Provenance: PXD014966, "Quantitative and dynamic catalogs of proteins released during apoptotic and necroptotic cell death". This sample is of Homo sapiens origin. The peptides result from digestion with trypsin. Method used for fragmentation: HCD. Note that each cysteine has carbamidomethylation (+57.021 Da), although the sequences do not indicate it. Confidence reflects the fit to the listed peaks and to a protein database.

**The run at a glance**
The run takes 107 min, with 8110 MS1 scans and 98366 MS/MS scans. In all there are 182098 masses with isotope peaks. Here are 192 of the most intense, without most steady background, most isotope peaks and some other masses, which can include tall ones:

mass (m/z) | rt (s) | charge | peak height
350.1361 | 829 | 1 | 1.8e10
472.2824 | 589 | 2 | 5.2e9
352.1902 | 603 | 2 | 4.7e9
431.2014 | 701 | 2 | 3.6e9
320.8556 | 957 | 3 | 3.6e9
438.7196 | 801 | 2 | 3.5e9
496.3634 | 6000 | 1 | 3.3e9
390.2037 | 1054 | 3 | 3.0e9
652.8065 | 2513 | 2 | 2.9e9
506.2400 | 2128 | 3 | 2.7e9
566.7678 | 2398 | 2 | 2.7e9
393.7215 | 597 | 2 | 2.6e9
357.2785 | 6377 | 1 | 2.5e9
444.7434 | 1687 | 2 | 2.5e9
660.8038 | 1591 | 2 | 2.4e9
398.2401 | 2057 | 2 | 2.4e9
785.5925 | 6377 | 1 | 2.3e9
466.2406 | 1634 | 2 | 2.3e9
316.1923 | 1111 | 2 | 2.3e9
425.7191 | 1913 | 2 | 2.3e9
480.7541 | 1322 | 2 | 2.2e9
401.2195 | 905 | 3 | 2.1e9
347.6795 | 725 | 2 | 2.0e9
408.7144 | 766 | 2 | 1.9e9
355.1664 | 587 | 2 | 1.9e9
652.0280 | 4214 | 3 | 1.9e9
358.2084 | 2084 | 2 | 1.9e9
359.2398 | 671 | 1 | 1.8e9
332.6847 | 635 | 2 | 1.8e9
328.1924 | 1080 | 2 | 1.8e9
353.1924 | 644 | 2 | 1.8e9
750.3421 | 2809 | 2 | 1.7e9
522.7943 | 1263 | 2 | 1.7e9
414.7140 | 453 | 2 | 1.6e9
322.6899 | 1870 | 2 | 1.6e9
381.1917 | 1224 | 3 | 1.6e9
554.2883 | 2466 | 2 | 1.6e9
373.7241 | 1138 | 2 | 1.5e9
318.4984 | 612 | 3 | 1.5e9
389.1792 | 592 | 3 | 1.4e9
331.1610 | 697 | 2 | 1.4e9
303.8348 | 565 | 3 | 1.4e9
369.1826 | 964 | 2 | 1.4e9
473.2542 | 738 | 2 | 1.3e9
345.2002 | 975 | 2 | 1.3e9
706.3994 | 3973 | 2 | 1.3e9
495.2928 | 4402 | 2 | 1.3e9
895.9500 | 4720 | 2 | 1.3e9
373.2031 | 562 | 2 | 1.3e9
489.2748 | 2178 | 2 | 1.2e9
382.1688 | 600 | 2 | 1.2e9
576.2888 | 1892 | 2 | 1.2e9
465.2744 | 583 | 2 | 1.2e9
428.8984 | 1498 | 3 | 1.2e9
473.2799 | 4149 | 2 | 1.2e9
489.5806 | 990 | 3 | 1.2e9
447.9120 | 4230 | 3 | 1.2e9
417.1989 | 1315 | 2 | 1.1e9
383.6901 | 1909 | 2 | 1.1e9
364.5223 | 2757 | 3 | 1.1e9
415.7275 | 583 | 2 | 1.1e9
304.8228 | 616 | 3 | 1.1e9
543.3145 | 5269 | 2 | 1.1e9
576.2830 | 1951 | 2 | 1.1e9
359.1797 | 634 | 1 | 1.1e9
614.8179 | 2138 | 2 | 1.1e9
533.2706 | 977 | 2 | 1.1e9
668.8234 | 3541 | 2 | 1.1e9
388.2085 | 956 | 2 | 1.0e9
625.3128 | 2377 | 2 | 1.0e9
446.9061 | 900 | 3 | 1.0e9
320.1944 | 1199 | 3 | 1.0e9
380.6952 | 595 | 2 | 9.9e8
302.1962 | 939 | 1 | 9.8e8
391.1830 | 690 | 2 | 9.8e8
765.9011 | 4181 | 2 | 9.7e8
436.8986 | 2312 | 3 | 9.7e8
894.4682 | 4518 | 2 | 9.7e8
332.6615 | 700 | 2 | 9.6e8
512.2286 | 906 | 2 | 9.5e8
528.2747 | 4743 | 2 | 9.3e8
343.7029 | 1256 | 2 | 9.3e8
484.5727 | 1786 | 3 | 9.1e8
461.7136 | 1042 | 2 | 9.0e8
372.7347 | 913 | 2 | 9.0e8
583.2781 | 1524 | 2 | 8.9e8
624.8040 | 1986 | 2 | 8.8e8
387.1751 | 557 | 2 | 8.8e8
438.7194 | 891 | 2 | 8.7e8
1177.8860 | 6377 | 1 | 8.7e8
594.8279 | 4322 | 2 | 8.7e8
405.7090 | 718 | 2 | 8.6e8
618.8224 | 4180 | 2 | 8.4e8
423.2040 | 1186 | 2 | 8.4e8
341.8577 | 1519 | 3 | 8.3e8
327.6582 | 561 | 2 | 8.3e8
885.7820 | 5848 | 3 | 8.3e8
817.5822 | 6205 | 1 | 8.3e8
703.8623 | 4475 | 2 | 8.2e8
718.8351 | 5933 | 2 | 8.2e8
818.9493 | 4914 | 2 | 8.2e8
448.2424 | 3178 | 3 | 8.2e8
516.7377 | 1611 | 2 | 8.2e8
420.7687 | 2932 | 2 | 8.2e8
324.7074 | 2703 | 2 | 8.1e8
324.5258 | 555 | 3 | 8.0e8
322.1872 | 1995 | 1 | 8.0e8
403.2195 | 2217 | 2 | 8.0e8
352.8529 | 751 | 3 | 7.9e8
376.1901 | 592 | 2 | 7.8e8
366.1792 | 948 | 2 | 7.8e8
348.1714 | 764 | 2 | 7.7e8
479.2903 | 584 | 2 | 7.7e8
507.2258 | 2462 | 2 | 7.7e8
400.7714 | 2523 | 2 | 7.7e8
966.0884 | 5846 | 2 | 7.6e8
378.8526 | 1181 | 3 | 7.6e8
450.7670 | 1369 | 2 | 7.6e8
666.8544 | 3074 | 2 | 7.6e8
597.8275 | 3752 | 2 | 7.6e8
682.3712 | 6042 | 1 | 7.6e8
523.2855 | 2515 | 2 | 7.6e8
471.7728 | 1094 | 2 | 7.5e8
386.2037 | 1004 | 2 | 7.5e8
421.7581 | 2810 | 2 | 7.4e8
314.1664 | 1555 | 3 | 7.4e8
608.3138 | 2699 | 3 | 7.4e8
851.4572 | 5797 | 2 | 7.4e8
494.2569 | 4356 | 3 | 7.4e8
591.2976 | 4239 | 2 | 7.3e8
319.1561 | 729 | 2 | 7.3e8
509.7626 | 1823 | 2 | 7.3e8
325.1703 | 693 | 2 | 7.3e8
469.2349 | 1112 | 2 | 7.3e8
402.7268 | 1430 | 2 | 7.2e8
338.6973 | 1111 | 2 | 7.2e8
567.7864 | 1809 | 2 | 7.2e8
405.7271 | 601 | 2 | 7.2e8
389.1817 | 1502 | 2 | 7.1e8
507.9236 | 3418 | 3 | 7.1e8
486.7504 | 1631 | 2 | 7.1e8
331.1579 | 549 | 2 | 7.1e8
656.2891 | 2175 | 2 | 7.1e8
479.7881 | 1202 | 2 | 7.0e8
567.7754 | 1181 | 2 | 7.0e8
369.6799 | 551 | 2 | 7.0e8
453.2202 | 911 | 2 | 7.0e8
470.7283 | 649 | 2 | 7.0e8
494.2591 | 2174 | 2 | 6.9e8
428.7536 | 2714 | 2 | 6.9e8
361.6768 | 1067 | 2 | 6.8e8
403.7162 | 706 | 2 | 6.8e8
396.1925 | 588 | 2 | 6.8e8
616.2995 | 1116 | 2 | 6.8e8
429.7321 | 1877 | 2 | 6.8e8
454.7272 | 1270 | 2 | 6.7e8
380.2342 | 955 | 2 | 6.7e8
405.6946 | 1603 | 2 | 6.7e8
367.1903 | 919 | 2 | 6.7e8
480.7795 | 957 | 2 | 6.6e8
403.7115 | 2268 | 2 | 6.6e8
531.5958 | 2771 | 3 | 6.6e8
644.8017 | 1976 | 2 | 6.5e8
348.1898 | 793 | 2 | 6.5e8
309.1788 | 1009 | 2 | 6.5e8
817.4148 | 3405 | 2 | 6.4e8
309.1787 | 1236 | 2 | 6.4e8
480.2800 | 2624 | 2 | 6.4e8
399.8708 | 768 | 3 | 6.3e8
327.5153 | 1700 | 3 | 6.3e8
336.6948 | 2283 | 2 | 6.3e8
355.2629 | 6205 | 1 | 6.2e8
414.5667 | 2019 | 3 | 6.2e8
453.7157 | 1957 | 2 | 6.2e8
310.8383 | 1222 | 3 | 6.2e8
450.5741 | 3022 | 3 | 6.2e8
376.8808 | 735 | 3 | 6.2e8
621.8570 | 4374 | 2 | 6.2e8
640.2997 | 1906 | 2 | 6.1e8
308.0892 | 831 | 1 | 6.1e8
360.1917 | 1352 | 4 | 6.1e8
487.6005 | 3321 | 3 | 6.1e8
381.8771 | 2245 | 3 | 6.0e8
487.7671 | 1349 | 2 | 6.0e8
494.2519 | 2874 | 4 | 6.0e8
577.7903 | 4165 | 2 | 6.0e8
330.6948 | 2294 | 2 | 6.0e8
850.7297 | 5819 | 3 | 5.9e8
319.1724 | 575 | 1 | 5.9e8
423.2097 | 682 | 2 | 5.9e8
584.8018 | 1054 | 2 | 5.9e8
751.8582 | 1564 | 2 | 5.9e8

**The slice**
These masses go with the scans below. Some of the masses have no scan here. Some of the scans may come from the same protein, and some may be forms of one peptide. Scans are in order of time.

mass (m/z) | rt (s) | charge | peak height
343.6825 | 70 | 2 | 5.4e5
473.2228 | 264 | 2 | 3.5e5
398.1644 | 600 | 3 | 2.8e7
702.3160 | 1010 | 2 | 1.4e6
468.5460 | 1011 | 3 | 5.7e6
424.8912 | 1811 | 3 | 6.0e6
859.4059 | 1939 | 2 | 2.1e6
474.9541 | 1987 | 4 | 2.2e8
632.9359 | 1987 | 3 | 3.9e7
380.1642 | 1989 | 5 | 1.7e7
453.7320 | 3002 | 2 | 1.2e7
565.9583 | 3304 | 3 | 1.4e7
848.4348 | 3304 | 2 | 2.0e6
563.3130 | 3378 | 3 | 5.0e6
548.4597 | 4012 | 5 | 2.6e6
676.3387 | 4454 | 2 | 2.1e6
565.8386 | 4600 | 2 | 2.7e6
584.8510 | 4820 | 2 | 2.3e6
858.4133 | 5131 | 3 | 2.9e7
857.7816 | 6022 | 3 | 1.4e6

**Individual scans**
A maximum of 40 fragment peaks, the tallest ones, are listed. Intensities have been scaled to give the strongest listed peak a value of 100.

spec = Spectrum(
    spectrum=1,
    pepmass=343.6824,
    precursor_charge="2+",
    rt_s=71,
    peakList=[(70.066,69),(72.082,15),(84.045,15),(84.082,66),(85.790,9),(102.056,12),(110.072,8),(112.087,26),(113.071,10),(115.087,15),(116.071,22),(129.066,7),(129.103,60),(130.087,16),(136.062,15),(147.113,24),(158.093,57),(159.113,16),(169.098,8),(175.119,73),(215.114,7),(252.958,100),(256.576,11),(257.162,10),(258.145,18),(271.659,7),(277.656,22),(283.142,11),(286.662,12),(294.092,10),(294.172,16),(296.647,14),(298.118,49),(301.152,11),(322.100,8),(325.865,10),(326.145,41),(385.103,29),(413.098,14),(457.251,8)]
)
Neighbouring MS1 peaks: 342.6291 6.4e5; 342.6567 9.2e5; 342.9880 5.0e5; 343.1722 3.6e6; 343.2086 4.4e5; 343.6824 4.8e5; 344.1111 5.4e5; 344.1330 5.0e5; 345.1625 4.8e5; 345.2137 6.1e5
Shortlist: no peptide assigned

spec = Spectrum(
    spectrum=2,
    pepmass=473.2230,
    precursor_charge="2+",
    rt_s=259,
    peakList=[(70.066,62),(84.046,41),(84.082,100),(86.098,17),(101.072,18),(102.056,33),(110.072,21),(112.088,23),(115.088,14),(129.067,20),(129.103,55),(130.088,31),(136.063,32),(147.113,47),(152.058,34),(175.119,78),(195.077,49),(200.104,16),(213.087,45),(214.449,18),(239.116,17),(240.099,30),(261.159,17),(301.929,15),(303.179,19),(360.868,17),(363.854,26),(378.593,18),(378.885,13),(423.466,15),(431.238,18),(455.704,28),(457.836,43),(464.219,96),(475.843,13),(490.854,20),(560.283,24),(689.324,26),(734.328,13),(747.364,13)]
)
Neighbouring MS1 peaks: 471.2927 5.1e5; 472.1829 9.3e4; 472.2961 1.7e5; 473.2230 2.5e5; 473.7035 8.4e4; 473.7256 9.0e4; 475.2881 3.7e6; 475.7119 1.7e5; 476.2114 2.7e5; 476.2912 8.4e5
Shortlist: {"QQEEQQR": "secure, 99%"}
Fragment annotation:
464.219 → p-H2O²⁺
175.119 → y1
84.046 → imm E-H2O
102.056 → imm E
240.099 → b2-NH3
689.324 → y5
560.283 → y4
112.088 → imm R-NH3
303.179 → y2
431.238 → y3
101.072 → a1
239.116 → b2-H2O

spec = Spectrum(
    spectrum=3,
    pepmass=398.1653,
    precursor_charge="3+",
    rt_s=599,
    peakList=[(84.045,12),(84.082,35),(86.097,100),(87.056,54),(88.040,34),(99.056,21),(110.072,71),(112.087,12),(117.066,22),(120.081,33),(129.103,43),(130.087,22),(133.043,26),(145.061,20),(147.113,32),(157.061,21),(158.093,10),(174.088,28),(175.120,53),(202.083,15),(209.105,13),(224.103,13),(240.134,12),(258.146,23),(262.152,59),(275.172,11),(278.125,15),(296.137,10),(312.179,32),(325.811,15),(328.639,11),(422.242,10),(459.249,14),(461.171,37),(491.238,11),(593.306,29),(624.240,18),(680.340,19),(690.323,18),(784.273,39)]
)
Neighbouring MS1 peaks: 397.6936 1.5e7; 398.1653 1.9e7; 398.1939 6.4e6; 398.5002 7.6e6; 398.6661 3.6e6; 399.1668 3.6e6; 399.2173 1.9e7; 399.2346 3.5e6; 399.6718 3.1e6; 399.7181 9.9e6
Shortlist: {"LSAHCSCDSR": "secure, 99%"}
Fragment annotation:
86.097 → imm L/I
110.072 → imm H
262.152 → y2
175.120 → y1
784.273 → y6
461.171 → y7²⁺
88.040 → imm D
133.043 → imm C(cam)
624.240 → y5
278.125 → internal SAH-H2O
112.087 → imm R-NH3
296.137 → internal SAH
158.093 → y1-NH3

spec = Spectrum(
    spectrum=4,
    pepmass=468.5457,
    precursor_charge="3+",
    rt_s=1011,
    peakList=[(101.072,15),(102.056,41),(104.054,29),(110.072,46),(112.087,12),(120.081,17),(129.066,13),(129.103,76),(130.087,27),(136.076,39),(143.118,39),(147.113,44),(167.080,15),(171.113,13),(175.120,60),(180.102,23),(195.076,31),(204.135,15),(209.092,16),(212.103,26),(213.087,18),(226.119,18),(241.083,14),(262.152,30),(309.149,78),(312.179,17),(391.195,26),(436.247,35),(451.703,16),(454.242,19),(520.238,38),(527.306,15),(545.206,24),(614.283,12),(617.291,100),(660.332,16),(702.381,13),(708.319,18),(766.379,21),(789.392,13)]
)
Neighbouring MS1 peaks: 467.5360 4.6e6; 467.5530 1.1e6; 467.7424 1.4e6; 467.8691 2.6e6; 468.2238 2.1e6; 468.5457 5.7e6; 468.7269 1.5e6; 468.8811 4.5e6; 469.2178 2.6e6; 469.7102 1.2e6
Shortlist: {"NKPNMSDPEESR": "secure, 99%"}
Fragment annotation:
617.291 → y5
309.149 → y5²⁺
175.120 → y1
102.056 → imm E
520.238 → y4
262.152 → y2
104.054 → imm M
391.195 → y3
545.206 → internal PNMSD
454.242 → b4
226.119 → b2-NH3
112.087 → imm R-NH3

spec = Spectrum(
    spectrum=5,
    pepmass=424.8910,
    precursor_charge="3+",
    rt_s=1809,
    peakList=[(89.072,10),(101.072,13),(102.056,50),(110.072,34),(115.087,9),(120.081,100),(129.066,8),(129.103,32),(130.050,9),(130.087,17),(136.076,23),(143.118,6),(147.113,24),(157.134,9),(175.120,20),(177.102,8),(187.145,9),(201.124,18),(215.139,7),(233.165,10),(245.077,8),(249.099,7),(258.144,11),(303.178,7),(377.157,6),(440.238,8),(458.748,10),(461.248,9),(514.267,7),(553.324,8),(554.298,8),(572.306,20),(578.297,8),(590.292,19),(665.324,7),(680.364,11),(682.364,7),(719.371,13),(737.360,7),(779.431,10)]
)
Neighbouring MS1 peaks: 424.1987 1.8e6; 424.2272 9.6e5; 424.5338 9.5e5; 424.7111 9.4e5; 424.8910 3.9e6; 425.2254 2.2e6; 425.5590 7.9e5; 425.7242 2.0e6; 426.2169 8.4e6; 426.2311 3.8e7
Shortlist: {"VEQHVELYQK": "probable, 90%"}
Fragment annotation:
102.056 → imm E
110.072 → imm H
129.103 → y1-H2O
147.113 → y1
136.076 → imm Y
201.124 → a2
130.087 → y1-NH3
101.072 → imm Q
680.364 → y5
258.144 → y2-NH3
458.748 → y7²⁺
779.431 → y6
578.297 → y9-H2O²⁺
514.267 → y8-NH3²⁺

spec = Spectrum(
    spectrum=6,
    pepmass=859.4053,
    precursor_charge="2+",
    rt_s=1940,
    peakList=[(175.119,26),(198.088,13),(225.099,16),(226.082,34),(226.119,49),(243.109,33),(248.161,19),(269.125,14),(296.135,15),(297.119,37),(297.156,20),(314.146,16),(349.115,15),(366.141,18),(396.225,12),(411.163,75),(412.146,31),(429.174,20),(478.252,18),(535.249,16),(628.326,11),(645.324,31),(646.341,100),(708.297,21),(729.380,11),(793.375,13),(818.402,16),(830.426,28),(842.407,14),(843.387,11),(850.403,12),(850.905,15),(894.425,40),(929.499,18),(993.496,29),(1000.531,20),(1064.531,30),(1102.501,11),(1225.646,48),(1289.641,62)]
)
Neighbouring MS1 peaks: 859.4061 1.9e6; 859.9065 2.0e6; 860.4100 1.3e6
Shortlist: {"QNADPQAVTM[Oxidation]PATETK": "secure, 99%"}
Fragment annotation:
646.341 → y6
411.163 → b4-H2O
1289.641 → y12
226.119 → internal PQ
1225.646 → y12-CH4SO
894.425 → y8
297.119 → b3-NH3
226.082 → b2-NH3
243.109 → b2
645.324 → y12²⁺
412.146 → b4-NH3
1064.531 → y10
993.496 → y9
830.426 → y8-CH4SO
708.297 → b7-NH3
429.174 → b4
297.156 → internal PQA
1000.531 → y10-CH4SO
248.161 → y2
929.499 → y9-CH4SO
478.252 → y4
225.099 → b2-H2O
314.146 → b3
850.905 → p-H2O²⁺ M+1
296.135 → b3-H2O
793.375 → y7
396.225 → internal PQAV
850.403 → p-H2O²⁺
628.326 → y6-H2O
729.380 → y7-CH4SO

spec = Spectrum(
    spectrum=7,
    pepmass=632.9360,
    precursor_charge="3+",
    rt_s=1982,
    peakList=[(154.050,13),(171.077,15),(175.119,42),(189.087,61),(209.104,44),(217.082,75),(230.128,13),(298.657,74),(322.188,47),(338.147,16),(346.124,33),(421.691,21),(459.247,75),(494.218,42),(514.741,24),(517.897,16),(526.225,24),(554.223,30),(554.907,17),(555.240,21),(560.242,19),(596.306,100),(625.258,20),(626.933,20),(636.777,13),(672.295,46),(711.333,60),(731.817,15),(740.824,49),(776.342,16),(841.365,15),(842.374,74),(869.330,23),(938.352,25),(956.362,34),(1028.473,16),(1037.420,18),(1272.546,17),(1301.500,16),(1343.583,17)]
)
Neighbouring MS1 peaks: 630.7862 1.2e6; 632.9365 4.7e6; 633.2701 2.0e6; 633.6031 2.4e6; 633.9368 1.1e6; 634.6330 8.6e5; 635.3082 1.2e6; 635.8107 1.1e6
Shortlist: {"SEEAHAEDSVMDHHFR": "secure, 99%"}
Fragment annotation:
596.306 → y4
217.082 → b2
459.247 → y3
842.374 → y6
298.657 → y4²⁺
189.087 → a2
711.333 → y5
740.824 → y12²⁺
322.188 → y2
672.295 → y11²⁺
209.104 → internal AH
175.119 → y1
956.362 → b9
346.124 → b3
554.223 → b5
938.352 → b9-H2O
526.225 → a5
514.741 → y8²⁺
869.330 → b8
421.691 → y6²⁺
625.258 → b6
626.933 → p-H2O³⁺
1037.420 → b10-H2O
1343.583 → y11
1272.546 → y10
776.342 → y13²⁺
1301.500 → b12
517.897 → y13³⁺
1028.473 → y8
338.147 → internal EAH
731.817 → y12-H2O²⁺
230.128 → y3²⁺
636.777 → y10²⁺

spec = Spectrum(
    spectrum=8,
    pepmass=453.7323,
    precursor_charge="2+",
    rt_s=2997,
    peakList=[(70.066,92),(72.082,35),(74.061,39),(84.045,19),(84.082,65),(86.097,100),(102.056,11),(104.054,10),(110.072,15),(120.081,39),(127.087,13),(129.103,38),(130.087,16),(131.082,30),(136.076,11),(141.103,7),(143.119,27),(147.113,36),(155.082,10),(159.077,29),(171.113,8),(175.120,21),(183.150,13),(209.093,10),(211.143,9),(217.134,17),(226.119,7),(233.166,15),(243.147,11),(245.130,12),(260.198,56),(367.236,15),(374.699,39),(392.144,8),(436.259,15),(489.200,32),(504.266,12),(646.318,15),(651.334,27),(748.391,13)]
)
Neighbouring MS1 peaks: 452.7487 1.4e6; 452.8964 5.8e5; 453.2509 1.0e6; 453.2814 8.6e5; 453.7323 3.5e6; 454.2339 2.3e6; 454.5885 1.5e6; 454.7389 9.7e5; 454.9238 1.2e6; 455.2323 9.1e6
Shortlist: {"TGPFEDLK": "secure, 99%"}
Fragment annotation:
86.097 → imm L/I
70.066 → imm P
84.082 → imm K-NH3
260.198 → y2
374.699 → y6²⁺
120.081 → imm F
74.061 → a1
129.103 → y1-H2O
147.113 → y1
489.200 → internal PFED
131.082 → a2
159.077 → b2
651.334 → y5
84.045 → imm E-H2O
217.134 → internal PF-CO
130.087 → y1-NH3
748.391 → y6
127.087 → internal GP-CO
504.266 → y4
245.130 → internal PF
102.056 → imm E
155.082 → internal GP
392.144 → internal FED

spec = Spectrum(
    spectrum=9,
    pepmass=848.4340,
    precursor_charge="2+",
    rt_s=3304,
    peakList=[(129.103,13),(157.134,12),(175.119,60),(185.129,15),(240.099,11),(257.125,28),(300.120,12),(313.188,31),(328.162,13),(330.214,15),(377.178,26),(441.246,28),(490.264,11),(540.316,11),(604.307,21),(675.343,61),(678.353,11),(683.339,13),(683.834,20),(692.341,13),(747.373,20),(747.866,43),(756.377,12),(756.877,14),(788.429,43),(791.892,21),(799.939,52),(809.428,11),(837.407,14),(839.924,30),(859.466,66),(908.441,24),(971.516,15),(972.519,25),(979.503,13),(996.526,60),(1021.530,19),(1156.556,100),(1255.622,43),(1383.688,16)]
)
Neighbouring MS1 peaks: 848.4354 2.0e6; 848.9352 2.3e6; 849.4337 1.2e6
Shortlist: {"LAQQVCHAIANISDR": "secure, 99%"}
Fragment annotation:
1156.556 → y10
859.466 → y8
675.343 → y6
175.119 → y1
996.526 → y9
747.866 → y13-NH3²⁺
788.429 → y7
1255.622 → y11
313.188 → b3
839.924 → p-NH3²⁺
441.246 → b4
257.125 → internal QQ
377.178 → y3
908.441 → b8
604.307 → y5
791.892 → y14²⁺
747.373 → y13-H2O²⁺
683.834 → y12-NH3²⁺
1021.530 → b9
1383.688 → y12
185.129 → b2
756.877 → y13²⁺ M+1
837.407 → b7
683.339 → y12-H2O²⁺
979.503 → y9-NH3
328.162 → internal AQQ
692.341 → y12²⁺
756.377 → y13²⁺
157.134 → a2
540.316 → b5
490.264 → y4

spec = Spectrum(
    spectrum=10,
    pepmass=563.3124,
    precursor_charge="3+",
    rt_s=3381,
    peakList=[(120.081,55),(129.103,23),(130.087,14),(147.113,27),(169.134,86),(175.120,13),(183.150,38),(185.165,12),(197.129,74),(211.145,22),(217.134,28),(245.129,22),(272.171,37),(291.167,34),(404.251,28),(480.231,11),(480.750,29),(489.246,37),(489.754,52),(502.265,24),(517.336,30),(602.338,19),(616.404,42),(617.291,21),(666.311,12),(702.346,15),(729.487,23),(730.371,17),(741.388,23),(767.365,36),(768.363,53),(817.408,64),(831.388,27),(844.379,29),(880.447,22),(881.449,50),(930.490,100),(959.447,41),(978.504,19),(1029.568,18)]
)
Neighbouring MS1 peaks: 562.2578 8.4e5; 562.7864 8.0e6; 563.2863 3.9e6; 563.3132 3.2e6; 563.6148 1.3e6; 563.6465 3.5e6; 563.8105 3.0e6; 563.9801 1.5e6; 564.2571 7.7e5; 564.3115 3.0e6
Shortlist: {"ISREESEQIVLIGSK": "secure, 99%"}
Fragment annotation:
616.404 → y6
959.447 → b8
291.167 → y3
517.336 → y5
404.251 → y4
831.388 → b7
147.113 → y1
129.103 → y1-H2O
729.487 → y7
702.346 → b6
130.087 → y1-NH3
480.231 → b8²⁺

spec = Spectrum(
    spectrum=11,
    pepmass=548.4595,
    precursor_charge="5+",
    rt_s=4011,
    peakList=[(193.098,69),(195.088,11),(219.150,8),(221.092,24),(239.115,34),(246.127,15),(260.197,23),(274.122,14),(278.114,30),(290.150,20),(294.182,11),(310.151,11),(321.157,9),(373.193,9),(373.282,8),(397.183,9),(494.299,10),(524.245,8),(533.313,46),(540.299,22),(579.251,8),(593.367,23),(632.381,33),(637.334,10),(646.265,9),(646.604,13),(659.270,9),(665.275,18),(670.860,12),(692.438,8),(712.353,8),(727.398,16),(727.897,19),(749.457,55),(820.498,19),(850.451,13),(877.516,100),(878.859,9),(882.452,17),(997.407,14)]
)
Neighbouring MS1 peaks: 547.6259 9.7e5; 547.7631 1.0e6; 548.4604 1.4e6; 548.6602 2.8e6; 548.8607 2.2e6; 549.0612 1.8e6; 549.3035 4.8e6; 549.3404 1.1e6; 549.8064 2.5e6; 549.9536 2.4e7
Shortlist: {"THASPADLCHYHSQESDGLVCLLK": "probable, 90%"}
Fragment annotation:
533.313 → y4
239.115 → b2
632.381 → y5
260.197 → y2
665.275 → b18³⁺
997.407 → b18²⁺
646.604 → b17³⁺ M+1
310.151 → b3
373.193 → internal LVC
646.265 → b17³⁺
397.183 → b4
373.282 → y3
Further peaks fit a co-eluting peptide: GYGAGVVTVFK, charge 2, m/z 549.30; its peaks: b2 221.092, b3 278.114, y2 294.182, y4 494.299, y5 593.367, y6 692.438, y7 749.457, y8 820.498, y9 877.516

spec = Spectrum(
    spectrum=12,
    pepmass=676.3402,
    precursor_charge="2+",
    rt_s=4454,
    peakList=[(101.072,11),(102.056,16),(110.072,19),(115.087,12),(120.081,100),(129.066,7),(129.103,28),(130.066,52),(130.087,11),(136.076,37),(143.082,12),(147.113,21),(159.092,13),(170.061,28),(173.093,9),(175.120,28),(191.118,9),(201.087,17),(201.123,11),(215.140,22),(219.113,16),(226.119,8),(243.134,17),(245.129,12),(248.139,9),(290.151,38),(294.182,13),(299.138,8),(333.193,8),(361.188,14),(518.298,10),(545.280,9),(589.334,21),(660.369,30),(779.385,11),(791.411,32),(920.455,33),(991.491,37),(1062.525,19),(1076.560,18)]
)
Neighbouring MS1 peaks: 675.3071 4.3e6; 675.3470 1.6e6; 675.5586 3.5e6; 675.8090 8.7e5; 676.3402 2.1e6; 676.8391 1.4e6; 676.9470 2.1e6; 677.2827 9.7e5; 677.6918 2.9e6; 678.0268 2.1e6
Shortlist: {"AAFAAEMAATIER": "secure, 99%"}
Fragment annotation:
120.081 → imm F
290.151 → b3
991.491 → y9
920.455 → y8
791.411 → y7
660.369 → y6
175.120 → y1
215.140 → internal TI
589.334 → y5
1062.525 → y10
243.134 → internal IE
201.087 → internal AE
102.056 → imm E
219.113 → internal AF
361.188 → b4
115.087 → a2
143.082 → b2
518.298 → y4
173.093 → internal AT
191.118 → internal AF-CO
333.193 → a4

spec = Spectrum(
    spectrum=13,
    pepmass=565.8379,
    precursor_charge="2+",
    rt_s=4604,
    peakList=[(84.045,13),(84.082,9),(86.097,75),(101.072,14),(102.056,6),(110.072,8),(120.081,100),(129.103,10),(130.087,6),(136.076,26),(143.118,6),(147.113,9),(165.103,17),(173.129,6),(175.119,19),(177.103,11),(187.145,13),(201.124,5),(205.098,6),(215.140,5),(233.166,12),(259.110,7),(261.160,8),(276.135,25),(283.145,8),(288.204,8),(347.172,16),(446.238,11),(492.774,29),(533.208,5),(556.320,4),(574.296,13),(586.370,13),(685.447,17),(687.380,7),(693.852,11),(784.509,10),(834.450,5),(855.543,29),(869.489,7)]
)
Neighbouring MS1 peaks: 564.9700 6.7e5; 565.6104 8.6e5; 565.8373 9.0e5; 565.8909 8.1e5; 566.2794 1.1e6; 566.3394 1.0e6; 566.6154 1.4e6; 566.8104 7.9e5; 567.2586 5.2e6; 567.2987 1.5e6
Shortlist: {"FQAVVALAVGR": "secure, 99%"}
Fragment annotation:
120.081 → imm F
86.097 → imm L/I
855.543 → y9
276.135 → b2
175.119 → y1
347.172 → b3
101.072 → imm Q
586.370 → y6
84.045 → imm Q-NH3
446.238 → b4
784.509 → y8
259.110 → b2-NH3
Further peaks fit a co-eluting peptide: QM[Oxidation]EQISQFLQAAER, charge 3, m/z 565.61; its peaks: b4 533.208, y5 574.296, y6 687.380, y7 834.450

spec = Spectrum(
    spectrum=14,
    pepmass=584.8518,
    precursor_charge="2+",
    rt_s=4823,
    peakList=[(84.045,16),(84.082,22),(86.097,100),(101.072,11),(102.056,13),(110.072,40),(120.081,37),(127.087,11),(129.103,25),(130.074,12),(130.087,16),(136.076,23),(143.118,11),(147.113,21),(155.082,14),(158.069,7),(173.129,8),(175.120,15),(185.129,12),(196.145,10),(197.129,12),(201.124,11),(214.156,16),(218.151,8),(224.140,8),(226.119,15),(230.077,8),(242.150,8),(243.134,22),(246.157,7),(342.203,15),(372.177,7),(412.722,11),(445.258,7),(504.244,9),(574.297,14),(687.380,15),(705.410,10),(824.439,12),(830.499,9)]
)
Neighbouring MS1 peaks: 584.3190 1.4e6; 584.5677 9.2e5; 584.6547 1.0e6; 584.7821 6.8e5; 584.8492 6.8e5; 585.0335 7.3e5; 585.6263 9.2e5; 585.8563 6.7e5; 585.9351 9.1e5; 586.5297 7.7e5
Shortlist: {"GPALELVATVAK": "probable, 90%"}
Fragment annotation:
86.097 → imm L/I
129.103 → y1-H2O
84.082 → imm K-NH3
147.113 → y1
84.045 → imm E-H2O
130.087 → y1-NH3
226.119 → b3
342.203 → internal ELV
155.082 → b2
102.056 → imm E
127.087 → a2
201.124 → y2-NH3
830.499 → y8
218.151 → y2

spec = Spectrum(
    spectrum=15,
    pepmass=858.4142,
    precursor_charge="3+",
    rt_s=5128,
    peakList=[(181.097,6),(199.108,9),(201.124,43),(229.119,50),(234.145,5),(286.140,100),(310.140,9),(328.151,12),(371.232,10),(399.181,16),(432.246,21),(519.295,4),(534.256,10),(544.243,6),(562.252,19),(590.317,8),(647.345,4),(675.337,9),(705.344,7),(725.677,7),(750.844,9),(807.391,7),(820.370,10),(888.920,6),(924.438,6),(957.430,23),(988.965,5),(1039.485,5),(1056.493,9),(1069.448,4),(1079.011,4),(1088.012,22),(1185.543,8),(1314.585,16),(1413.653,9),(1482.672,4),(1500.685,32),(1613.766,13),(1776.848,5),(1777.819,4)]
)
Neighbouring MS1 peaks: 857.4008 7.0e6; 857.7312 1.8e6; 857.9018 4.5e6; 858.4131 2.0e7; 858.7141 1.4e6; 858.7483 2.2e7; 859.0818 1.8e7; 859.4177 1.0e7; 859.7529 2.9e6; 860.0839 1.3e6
Shortlist: {"DLGLPTEAYISVEEVHDDGTPTSK": "secure, 99%"}
Fragment annotation:
286.140 → b3
229.119 → b2
201.124 → a2
1500.685 → y14
957.430 → y9
1088.012 → y20²⁺
432.246 → y4
562.252 → internal PTEAY
1314.585 → y12
1613.766 → y15
328.151 → internal PTE
820.370 → y8
1056.493 → y10
310.140 → internal PTE-H2O
675.337 → internal PTEAYI
199.108 → internal PT
1413.653 → y13
750.844 → y14²⁺
590.317 → y6
1185.543 → y11
705.344 → y7
807.391 → y15²⁺
924.438 → y17²⁺
181.097 → internal PT-H2O
888.920 → y16²⁺
988.965 → y18²⁺
1039.485 → y19²⁺
1776.848 → y16
234.145 → y2
1079.011 → y20-H2O²⁺
1482.672 → y14-H2O

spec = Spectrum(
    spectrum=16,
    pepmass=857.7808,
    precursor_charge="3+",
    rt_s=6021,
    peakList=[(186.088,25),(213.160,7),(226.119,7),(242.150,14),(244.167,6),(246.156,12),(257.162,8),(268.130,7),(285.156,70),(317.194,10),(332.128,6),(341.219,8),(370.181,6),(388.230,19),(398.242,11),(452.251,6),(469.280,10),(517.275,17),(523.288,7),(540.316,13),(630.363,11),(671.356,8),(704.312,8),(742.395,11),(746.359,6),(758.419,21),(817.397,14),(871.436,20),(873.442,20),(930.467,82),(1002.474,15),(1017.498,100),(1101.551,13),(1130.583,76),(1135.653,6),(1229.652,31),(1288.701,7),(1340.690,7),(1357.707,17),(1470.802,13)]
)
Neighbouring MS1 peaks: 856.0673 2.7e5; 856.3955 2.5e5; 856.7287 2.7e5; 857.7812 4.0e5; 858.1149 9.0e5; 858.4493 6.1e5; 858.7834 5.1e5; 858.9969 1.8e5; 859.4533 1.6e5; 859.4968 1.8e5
Shortlist: {"NAVLAAMAEMVLQVLSGDQLEAAAR": "secure, 99%"}
Fragment annotation:
1017.498 → y10
930.467 → y9
1130.583 → y11
285.156 → b3
1229.652 → y12
186.088 → b2
758.419 → y7
871.436 → b9
873.442 → y8
388.230 → y4
517.275 → y5
1357.707 → y13
1002.474 → b10
242.150 → internal LQ
1470.802 → y14
1101.551 → b11
540.316 → b6
246.156 → y2
630.363 → y6
398.242 → b4
742.395 → b8
469.280 → b5
317.194 → y3
341.219 → internal VLQ
671.356 → b7
257.162 → a3
268.130 → b3-NH3
523.288 → b6-NH3
213.160 → internal VL
1340.690 → y13-NH3
452.251 → b5-NH3
332.128 → internal MAE

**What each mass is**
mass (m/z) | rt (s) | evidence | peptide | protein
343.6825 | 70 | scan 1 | no label | -
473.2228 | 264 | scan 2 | QQEEQQR | TRERF1
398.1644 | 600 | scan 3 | LSAHCSCDSR | TGFB1
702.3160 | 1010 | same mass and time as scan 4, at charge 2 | NKPNMSDPEESR | NCAPD2
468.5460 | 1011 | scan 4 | NKPNMSDPEESR | NCAPD2
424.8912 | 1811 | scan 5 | VEQHVELYQK | TGFB1
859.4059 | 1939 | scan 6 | QNADPQAVTM[Oxidation]PATETK | MAGED2
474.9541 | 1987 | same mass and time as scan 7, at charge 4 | SEEAHAEDSVMDHHFR | SERBP1
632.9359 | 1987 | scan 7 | SEEAHAEDSVMDHHFR | SERBP1
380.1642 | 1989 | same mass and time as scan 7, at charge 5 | SEEAHAEDSVMDHHFR | SERBP1
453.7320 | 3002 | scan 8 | TGPFEDLK | SYK
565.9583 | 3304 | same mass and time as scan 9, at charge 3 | LAQQVCHAIANISDR | NCAPD2
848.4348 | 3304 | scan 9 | LAQQVCHAIANISDR | NCAPD2
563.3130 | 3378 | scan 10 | ISREESEQIVLIGSK | SYK
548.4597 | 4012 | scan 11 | THASPADLCHYHSQESDGLVCLLK | SYK
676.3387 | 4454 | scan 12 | AAFAAEMAATIER | TRERF1
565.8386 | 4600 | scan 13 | FQAVVALAVGR | NCAPD2
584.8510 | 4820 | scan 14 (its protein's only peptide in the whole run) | GPALELVATVAK | ESPL1 (rests on one peptide)
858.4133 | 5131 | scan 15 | DLGLPTEAYISVEEVHDDGTPTSK | PSMD7
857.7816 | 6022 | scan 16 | NAVLAAMAEMVLQVLSGDQLEAAAR | NCAPD2

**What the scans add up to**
- Scans 2 and 12: 2 peptides of Transcriptional-regulating factor 1 (TRERF1, Q96PN7). These scans cover residues 1110-1116 and 1122-1134 of its 1200 residues.
- Scans 3 and 5: 2 peptides of Transforming growth factor beta-1 proprotein (TGFB1, P01137). These scans cover residues 164-173 and 219-228 of its 390 residues.
- Scans 4, 9, 13 and 16: 4 peptides of Condensin complex subunit 1 (NCAPD2, Q15021). These scans cover residues 335-359, 402-412, 598-609 and 811-825 of its 1401 residues.
- Scans 8, 10 and 11: 3 peptides of Tyrosine-protein kinase SYK (SYK, P43405). These scans cover residues 81-104, 117-124 and 173-187 of its 635 residues.